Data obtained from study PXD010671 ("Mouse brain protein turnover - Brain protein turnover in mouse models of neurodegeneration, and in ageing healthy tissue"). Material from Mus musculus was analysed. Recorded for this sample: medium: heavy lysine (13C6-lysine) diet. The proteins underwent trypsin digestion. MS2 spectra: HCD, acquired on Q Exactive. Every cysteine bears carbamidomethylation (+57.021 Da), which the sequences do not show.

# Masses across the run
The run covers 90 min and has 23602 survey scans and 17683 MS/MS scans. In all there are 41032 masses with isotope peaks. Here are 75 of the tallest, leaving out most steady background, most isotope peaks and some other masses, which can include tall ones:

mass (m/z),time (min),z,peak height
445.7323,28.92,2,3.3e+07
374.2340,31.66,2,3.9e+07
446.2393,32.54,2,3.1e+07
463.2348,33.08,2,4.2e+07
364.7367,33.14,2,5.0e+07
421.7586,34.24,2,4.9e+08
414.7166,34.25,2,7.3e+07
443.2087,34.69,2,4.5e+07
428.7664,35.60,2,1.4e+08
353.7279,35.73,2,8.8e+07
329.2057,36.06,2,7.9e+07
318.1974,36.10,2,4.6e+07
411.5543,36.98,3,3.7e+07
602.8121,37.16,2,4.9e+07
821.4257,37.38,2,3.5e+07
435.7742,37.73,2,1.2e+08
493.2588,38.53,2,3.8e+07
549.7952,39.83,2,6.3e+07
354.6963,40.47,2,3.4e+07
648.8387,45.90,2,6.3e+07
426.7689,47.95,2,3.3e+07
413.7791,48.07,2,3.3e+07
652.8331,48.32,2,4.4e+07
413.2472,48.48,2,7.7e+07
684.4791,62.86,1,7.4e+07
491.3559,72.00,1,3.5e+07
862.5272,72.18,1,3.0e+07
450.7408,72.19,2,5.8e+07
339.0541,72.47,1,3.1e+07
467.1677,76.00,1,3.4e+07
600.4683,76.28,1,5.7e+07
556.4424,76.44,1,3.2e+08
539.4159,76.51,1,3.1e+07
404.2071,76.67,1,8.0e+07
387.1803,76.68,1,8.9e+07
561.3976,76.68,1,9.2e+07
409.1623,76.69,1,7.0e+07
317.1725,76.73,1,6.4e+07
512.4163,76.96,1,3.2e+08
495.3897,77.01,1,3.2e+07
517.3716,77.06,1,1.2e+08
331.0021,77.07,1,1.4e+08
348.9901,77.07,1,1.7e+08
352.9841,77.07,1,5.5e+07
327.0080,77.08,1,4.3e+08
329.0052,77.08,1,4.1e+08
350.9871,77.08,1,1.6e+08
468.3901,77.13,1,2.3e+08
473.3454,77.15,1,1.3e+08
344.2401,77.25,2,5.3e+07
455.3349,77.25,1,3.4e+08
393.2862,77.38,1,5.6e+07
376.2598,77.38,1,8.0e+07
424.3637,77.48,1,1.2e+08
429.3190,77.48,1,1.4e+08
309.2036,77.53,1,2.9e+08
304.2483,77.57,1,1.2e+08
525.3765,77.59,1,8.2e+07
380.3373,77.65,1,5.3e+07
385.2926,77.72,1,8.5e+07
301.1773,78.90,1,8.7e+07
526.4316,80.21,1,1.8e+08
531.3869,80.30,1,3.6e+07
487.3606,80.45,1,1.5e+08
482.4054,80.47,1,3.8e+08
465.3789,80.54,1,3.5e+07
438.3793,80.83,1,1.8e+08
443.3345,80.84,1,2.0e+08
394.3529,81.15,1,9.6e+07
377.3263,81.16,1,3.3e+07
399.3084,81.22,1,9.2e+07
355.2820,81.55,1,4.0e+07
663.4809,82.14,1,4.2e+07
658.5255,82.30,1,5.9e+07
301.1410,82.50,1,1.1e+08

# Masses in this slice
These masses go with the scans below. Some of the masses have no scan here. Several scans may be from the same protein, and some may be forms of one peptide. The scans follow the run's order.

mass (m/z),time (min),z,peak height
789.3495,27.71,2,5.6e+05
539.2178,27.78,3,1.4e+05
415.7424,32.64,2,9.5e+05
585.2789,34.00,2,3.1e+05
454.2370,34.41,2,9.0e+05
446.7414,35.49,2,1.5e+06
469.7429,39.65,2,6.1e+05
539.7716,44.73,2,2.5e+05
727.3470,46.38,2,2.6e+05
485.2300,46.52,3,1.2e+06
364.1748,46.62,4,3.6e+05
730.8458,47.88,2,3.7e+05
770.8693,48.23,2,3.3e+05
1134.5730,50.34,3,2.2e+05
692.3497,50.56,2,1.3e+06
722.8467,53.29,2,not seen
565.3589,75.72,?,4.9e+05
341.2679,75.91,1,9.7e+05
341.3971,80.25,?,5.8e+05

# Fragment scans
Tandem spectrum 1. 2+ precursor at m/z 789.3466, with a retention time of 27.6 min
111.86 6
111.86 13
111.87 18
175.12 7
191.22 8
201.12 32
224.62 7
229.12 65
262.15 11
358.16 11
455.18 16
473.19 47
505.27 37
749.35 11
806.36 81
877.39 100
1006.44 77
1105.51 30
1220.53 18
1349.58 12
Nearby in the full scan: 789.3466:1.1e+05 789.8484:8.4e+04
Annotation:
mz,ion
175.12,y1
262.15,y2
505.27,y5
749.35,y7
806.36,y8
877.39,y9
1006.44,y10
1105.51,y11
1220.53,y12
1349.58,y13
229.12,b2
358.16,b3
473.19,b4
455.18,b4-H2O
201.12,a2
Ranking:
#1 VEEDVEAGEDSGVSR (very strong)
Source protein: 1-phosphatidylinositol 4,5-bisphosphate phosphodiesterase eta-2 (Plch2, A2AP18)

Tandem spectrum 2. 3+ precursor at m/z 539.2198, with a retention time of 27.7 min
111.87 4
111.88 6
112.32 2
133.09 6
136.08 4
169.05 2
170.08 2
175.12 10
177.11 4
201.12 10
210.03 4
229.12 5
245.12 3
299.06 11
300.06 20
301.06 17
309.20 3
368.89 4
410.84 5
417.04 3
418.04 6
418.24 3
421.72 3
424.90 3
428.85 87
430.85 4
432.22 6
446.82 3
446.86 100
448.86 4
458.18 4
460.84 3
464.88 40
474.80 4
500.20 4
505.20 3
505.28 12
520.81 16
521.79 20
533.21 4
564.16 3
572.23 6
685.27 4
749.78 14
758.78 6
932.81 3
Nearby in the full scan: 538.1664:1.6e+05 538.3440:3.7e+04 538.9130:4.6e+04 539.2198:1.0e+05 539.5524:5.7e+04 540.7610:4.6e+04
Compared with scan 1, the neutral mass is about 37.96 Da heavier. Recurring here: scan 1's b2, y1 and y5.
Annotation:
mz,ion
175.12,y1
418.24,y4
505.28,y5
572.23,y11^2+
229.12,b2
245.12,y2-NH3
685.27,y13-H2O^2+
201.12,a2
Ranking:
#1 VEEDVEAGEDSGVSR with a potassium ion in place of a proton (+37.956 Da) (unlocalised) (moderate)
Source protein: 1-phosphatidylinositol 4,5-bisphosphate phosphodiesterase eta-2 (Plch2, A2AP18), if the peptide is right

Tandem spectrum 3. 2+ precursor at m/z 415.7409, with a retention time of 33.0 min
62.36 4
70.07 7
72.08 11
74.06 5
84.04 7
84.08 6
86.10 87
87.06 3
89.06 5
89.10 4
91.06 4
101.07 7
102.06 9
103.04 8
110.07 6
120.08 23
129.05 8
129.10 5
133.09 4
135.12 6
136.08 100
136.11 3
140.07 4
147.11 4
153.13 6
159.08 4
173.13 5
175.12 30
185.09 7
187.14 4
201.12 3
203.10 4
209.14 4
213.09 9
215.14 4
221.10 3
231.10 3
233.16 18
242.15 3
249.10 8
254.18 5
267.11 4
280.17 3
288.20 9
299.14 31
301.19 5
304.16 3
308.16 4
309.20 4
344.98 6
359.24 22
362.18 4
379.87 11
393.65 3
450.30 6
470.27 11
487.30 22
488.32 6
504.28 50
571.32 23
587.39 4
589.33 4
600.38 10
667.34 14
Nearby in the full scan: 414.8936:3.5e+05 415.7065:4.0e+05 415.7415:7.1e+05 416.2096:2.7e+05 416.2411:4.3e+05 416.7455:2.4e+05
Annotation:
mz,ion
175.12,y1
288.20,y2
359.24,y3
487.30,y4
600.38,y5
231.10,b2
470.27,y4-NH3
213.09,b2-H2O
102.06,a1
203.10,a2
74.06,Imm-T
84.04,Imm-E-H2O
86.10,Imm-L/I
101.07,Imm-Q
Ranking:
#1 ETIQALR (strong)
Source protein: RAB11-binding protein RELCH (Relch, Q148V7)

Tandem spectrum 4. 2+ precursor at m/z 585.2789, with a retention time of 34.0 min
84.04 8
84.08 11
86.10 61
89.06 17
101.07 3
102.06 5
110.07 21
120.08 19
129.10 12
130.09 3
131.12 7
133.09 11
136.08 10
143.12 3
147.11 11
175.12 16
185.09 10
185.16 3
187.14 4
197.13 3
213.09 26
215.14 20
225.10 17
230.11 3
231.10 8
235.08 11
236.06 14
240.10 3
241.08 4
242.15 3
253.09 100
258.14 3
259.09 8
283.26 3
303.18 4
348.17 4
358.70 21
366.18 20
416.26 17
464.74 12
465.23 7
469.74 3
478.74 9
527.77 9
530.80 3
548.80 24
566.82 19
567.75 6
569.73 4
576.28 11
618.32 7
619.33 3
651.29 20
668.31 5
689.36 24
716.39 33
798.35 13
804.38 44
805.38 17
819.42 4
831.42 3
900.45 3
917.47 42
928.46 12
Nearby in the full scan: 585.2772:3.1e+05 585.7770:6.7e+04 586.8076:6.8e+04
Annotation:
mz,ion
175.12,y1
303.18,y2
416.26,y3
618.32,y5
689.36,y6
804.38,y7
917.47,y8
527.77,y9^2+
253.09,b2
366.18,b3
900.45,y8-NH3
235.08,b2-H2O
348.17,b3-H2O
225.10,a2
576.28,parent-H2O^2+
242.15,int LQ
84.04,Imm-Q-NH3
86.10,Imm-L/I
101.07,Imm-Q
110.07,Imm-H
Ranking:
#1 DHLDASDLQR (very strong)
Source protein: 1-phosphatidylinositol 4,5-bisphosphate phosphodiesterase eta-2 (Plch2, A2AP18)

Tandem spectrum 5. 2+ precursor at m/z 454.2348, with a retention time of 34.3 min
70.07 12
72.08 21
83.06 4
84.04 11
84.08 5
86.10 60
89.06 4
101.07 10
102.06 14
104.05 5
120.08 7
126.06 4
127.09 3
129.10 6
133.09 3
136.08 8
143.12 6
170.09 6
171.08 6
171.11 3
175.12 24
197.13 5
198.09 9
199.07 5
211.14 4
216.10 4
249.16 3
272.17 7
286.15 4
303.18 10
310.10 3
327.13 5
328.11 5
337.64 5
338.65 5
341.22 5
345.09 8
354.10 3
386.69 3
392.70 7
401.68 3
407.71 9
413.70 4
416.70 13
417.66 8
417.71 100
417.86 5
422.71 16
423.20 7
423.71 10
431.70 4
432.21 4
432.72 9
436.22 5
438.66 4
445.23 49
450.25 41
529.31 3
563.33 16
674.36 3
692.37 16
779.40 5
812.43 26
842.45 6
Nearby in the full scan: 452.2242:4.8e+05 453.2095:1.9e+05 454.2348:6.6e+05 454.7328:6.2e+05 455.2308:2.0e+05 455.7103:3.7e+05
Annotation:
mz,ion
175.12,y1
303.18,y2
450.25,y3
563.33,y4
692.37,y5
779.40,y6
216.10,b2
286.15,y2-NH3
674.36,y5-H2O
198.09,b2-H2O
199.07,b2-NH3
327.13,b3-H2O
328.11,b3-NH3
101.07,a1
445.23,parent-H2O^2+
84.04,Imm-E-H2O
86.10,Imm-L/I
102.06,Imm-E
120.08,Imm-F
Ranking:
#1 QSEIFQR (very strong)
Source protein: 1-phosphatidylinositol 4,5-bisphosphate phosphodiesterase eta-2 (Plch2, A2AP18)

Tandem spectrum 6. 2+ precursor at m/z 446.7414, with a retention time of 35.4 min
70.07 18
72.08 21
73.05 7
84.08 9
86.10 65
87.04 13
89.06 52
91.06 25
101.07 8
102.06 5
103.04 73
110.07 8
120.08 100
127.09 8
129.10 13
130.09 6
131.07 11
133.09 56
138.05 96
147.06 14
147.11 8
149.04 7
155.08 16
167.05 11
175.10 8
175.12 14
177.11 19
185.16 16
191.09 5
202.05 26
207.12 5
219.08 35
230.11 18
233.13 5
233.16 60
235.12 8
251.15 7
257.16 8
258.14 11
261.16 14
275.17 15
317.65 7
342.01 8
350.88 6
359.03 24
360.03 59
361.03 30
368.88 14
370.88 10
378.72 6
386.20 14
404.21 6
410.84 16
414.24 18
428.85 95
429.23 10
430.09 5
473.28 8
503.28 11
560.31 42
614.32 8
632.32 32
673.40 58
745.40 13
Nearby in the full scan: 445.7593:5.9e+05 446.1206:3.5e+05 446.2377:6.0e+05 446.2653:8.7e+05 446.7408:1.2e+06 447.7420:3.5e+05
Annotation:
mz,ion
147.11,y1
275.17,y2
404.21,y3
503.28,y4
632.32,y5
745.40,y6
261.16,b2
129.10,y1-H2O
130.09,y1-NH3
257.16,y2-H2O
258.14,y2-NH3
386.20,y3-H2O
614.32,y5-H2O
233.16,a2
72.08,Imm-V
84.08,Imm-K-NH3
86.10,Imm-L/I
101.07,Imm-Q
102.06,Imm-E
120.08,Imm-F
Ranking:
#1 FLEVEQK (very strong)
Source protein: 1-phosphatidylinositol 4,5-bisphosphate phosphodiesterase eta-2 (Plch2, A2AP18)

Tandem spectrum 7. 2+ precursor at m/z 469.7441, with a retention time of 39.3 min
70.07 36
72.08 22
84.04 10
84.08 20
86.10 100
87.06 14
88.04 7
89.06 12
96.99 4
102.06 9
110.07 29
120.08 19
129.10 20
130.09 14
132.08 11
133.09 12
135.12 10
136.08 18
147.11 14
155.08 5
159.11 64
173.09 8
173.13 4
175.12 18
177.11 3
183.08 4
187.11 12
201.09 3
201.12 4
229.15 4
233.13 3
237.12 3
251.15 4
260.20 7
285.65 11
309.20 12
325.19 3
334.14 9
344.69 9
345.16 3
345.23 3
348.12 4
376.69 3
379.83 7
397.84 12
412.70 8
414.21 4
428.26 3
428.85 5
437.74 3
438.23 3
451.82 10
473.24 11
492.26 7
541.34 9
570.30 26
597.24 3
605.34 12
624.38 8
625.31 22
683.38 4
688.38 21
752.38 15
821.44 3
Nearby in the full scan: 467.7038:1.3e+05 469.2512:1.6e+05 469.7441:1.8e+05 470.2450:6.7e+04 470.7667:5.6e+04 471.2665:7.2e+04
Annotation:
mz,ion
175.12,y1
345.23,y3
492.26,y4
605.34,y5
752.38,y6
376.69,y6^2+
187.11,b2
334.14,b3
428.26,y4-CH4SO
541.34,y5-CH4SO
688.38,y6-CH4SO
344.69,y6-CH4SO^2+
159.11,a2
437.74,parent-CH4SO^2+
72.08,Imm-V
86.10,Imm-L/I
Ranking:
#1 SVM[Oxidation]LM[Oxidation]LGR (very strong)
Source protein: RAB11-binding protein RELCH (Relch, Q148V7)

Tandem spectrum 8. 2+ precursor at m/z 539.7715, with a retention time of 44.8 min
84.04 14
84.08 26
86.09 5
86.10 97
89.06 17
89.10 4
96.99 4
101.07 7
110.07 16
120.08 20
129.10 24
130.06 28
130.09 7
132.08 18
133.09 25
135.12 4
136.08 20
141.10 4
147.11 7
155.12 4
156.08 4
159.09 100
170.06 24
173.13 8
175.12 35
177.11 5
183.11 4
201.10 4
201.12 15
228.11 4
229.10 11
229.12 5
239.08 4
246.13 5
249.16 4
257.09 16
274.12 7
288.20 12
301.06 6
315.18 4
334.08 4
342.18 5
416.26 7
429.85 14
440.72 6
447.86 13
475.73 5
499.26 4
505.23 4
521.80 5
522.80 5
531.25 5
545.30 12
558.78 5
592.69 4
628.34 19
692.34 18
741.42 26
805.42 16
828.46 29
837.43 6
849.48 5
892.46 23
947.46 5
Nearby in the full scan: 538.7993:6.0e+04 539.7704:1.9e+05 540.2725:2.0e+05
Annotation:
mz,ion
175.12,y1
288.20,y2
416.26,y3
545.30,y4
692.34,y5
805.42,y6
892.46,y7
274.12,b2
628.34,y5-CH4SO
741.42,y6-CH4SO
828.46,y7-CH4SO
246.13,a2
531.25,parent-NH3^2+
84.04,Imm-E-H2O
86.10,Imm-L/I
101.07,Imm-Q
159.09,Imm-W
Ranking:
#1 WSLM[Oxidation]EQIR (very strong)
Source protein: RAB11-binding protein RELCH (Relch, Q148V7)

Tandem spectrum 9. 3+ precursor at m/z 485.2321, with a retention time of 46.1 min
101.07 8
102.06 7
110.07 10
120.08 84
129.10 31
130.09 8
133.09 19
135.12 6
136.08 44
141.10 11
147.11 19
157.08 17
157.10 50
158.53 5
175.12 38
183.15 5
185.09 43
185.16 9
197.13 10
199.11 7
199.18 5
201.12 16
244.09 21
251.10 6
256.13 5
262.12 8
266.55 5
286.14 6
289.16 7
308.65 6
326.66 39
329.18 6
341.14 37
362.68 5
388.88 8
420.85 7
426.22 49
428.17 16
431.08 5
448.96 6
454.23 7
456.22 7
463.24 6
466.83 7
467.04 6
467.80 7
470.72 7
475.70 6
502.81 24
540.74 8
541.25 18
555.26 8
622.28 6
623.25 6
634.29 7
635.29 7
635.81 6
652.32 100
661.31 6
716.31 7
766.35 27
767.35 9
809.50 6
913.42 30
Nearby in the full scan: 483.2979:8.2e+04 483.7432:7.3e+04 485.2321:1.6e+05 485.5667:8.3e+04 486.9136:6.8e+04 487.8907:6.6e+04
Annotation:
mz,ion
175.12,y1
289.16,y2
426.22,y3
555.26,y4
652.32,y5
326.66,y5^2+
766.35,y6
913.42,y7
635.29,y11^2+
456.22,y12^3+
185.09,b2
256.13,b3
428.17,b5
541.25,b6
634.29,y5-H2O
157.10,a2
244.09,int AGD
262.12,int FN
341.14,int NPE
102.06,Imm-E
110.07,Imm-H
120.08,Imm-F
Ranking:
#1 SPAGDIFNPEHNR (very strong)
Source protein: 1-phosphatidylinositol 4,5-bisphosphate phosphodiesterase eta-2 (Plch2, A2AP18)

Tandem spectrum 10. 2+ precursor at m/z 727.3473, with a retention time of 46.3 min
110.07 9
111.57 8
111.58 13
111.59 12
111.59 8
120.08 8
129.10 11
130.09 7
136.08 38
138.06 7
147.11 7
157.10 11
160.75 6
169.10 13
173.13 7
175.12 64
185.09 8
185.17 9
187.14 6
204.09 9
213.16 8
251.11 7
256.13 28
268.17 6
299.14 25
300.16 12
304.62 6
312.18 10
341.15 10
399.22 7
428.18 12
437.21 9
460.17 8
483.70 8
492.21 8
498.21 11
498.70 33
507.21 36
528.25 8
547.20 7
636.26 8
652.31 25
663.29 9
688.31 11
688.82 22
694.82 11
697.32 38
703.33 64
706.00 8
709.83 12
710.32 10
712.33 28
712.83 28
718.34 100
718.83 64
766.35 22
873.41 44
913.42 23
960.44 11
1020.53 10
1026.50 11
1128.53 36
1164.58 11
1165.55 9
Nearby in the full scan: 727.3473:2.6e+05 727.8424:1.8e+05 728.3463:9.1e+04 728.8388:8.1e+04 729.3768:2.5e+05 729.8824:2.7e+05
Same neutral mass as scan 9, at another charge and at about the same time. The peaks in common include scan 9's b2, b3, b5, y1, y5, y6 and y7.
Annotation:
mz,ion
175.12,y1
652.31,y5
766.35,y6
913.42,y7
1026.50,y8
185.09,b2
256.13,b3
428.18,b5
157.10,a2
718.34,parent-H2O^2+
718.83,parent-NH3^2+
110.07,Imm-H
120.08,Imm-F
Ranking:
#1 SPAGDIFNPEHNR (very strong)
Source protein: 1-phosphatidylinositol 4,5-bisphosphate phosphodiesterase eta-2 (Plch2, A2AP18)

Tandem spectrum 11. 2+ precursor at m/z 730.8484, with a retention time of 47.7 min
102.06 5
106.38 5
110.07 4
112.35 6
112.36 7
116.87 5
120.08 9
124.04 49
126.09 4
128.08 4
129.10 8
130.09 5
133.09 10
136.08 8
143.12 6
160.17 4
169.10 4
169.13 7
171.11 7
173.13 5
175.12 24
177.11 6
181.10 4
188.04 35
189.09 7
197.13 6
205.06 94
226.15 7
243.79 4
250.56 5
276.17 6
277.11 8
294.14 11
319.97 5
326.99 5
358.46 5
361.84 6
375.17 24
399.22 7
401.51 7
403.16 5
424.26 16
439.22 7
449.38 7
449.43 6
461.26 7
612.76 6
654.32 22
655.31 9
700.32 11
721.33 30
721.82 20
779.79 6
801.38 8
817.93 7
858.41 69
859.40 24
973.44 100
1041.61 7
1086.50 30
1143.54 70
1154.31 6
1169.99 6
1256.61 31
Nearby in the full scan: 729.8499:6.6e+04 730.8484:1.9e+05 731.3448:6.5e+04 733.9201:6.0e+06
Annotation:
mz,ion
175.12,y1
276.17,y2
439.22,y3
654.32,y5
801.38,y6
858.41,y7
973.44,y8
1086.50,y9
1143.54,y10
1256.61,y11
205.06,b2
375.17,b4
143.12,int LG-CO
171.11,int LG
399.22,int LGID
120.08,Imm-F
136.08,Imm-Y
Ranking:
#1 GM[Oxidation]LGIDGFTNYTR (very strong)
Source protein: 1-phosphatidylinositol 4,5-bisphosphate phosphodiesterase eta-2 (Plch2, A2AP18)

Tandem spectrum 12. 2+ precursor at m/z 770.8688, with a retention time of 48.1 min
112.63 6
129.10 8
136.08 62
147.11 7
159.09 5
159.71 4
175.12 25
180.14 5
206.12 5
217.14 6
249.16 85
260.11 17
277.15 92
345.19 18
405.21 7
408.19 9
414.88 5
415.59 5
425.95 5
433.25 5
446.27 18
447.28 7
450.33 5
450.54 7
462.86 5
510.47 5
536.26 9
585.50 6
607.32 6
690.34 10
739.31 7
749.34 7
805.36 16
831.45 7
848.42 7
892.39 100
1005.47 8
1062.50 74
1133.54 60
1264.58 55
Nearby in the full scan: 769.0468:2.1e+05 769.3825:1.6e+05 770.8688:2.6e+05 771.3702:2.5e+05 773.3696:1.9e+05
Annotation:
mz,ion
175.12,y1
446.27,y4
690.34,y6
805.36,y7
892.39,y8
1062.50,y10
1133.54,y11
1264.58,y12
277.15,b2
408.19,b3
536.26,b5
249.16,a2
260.11,int MAG
136.08,Imm-Y
Ranking:
#1 YLMAGISDEDSLAR (very strong)
Source protein: 1-phosphatidylinositol 4,5-bisphosphate phosphodiesterase eta-2 (Plch2, A2AP18)

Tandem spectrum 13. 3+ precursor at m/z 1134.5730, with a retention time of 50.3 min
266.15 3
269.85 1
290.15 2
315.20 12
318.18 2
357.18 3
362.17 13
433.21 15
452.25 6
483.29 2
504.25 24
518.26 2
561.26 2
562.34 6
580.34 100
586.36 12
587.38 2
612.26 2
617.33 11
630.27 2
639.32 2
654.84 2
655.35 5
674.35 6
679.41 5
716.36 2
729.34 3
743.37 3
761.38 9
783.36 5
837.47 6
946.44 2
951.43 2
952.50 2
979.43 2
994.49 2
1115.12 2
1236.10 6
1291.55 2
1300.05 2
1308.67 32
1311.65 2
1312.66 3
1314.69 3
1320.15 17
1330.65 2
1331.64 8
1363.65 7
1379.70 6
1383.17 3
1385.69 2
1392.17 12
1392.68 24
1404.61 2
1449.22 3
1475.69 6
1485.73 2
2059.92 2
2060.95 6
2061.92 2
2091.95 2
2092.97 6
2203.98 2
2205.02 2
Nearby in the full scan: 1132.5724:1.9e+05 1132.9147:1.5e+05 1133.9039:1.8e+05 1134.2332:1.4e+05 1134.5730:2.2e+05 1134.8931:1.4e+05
Annotation:
mz,ion
674.35,y6
761.38,y7
1363.65,y13
357.18,b3
743.37,b6
1320.15,b24^2+
1449.22,y27-NH3^2+
1311.65,b24-NH3^2+
Ranking:
#1 QEVEKELNALQGRVAELEHGSSAYSPPDAFK with an M+2 precursor (weak)
Source protein: Neuronal pentraxin receptor (Nptxr, Q99J85), if the peptide is right

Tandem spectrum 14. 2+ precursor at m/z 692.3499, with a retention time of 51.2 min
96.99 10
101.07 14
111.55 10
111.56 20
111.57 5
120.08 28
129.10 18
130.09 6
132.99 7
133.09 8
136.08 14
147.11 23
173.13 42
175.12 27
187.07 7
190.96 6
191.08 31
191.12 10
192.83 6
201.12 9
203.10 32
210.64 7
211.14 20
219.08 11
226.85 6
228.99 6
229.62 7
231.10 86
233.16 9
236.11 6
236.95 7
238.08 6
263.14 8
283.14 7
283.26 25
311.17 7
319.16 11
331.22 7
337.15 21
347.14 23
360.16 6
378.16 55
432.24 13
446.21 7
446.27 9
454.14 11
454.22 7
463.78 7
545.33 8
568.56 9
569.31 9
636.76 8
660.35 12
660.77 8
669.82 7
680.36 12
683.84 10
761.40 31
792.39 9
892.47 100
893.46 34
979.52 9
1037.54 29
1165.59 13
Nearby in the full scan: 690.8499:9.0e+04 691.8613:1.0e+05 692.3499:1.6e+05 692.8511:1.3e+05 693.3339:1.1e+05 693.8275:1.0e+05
Annotation:
mz,ion
147.11,y1
319.16,y3
432.24,y4
545.33,y5
660.35,y6
761.40,y7
1037.54,y9
1165.59,y10
219.08,b2
347.14,b3
129.10,y1-H2O
130.09,y1-NH3
283.14,b3-CH4SO
191.08,a2
683.84,parent-NH3^2+
101.07,Imm-Q
136.08,Imm-Y
Ranking:
#1 M[Oxidation]AQYLTDILGDK (very strong)
Source protein: 1-phosphatidylinositol 4,5-bisphosphate phosphodiesterase eta-2 (Plch2, A2AP18)

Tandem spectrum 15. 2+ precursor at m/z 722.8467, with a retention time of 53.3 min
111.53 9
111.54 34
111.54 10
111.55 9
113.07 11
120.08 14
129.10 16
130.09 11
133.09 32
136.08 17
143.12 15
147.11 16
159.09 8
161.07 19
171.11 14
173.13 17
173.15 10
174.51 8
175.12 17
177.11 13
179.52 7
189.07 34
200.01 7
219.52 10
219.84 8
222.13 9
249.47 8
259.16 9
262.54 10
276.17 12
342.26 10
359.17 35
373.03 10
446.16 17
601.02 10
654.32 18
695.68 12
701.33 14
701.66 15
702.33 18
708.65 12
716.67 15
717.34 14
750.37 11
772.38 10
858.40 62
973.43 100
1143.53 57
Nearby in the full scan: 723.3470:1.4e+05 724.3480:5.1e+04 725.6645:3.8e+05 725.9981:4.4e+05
Relative to scan 11, this peptide measures about 16.00 Da lighter. The peaks in common include scan 11's y1, y2, y5, y7, y8 and y10. Moved by the same mass: that scan's b4 to 359.17.
Annotation:
mz,ion
175.12,y1
276.17,y2
654.32,y5
858.40,y7
973.43,y8
1143.53,y10
189.07,b2
359.17,b4
161.07,a2
143.12,int LG-CO
171.11,int LG
120.08,Imm-F
136.08,Imm-Y
Ranking:
#1 GMLGIDGFTNYTR (very strong)
Source protein: 1-phosphatidylinositol 4,5-bisphosphate phosphodiesterase eta-2 (Plch2, A2AP18)

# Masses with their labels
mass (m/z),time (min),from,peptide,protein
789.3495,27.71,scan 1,VEEDVEAGEDSGVSR,Plch2
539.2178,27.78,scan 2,"VEEDVEAGEDSGVSR, carrying a potassium ion in place of a proton (+37.956 Da) at an undetermined site (uncertain)","Plch2, if the peptide is right"
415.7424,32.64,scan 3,ETIQALR,Relch
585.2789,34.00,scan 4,DHLDASDLQR,Plch2
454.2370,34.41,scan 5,QSEIFQR,Plch2
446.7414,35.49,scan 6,FLEVEQK,Plch2
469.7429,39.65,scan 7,SVM[Oxidation]LM[Oxidation]LGR,Relch
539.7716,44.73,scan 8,WSLM[Oxidation]EQIR,Relch
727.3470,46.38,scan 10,SPAGDIFNPEHNR,Plch2
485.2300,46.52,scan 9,SPAGDIFNPEHNR,Plch2
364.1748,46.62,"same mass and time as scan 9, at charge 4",SPAGDIFNPEHNR,Plch2
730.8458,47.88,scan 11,GM[Oxidation]LGIDGFTNYTR,Plch2
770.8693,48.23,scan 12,YLMAGISDEDSLAR,Plch2
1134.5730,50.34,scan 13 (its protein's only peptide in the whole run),QEVEKELNALQGRVAELEHGSSAYSPPDAFK with an M+2 precursor (uncertain),"Nptxr, if the peptide is right (rests on one peptide)"
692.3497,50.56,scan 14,M[Oxidation]AQYLTDILGDK,Plch2
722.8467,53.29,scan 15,GMLGIDGFTNYTR,Plch2
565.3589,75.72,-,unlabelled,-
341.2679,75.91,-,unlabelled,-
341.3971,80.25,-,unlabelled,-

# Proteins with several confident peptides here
- Scans 1, 4, 5, 6, 9, 10, 11, 12, 14 and 15: 8 peptides of 1-phosphatidylinositol 4,5-bisphosphate phosphodiesterase eta-2 (Plch2, A2AP18). These scans cover residues 178-184, 226-239, 330-346, 372-397, 505-516 and 637-651 of its 1501 residues. Scan 2 may belong here too.
- Scans 3, 7 and 8: 3 peptides of RAB11-binding protein RELCH (Relch, Q148V7). These scans cover residues 216-222, 374-381 and 518-525 of its 1216 residues.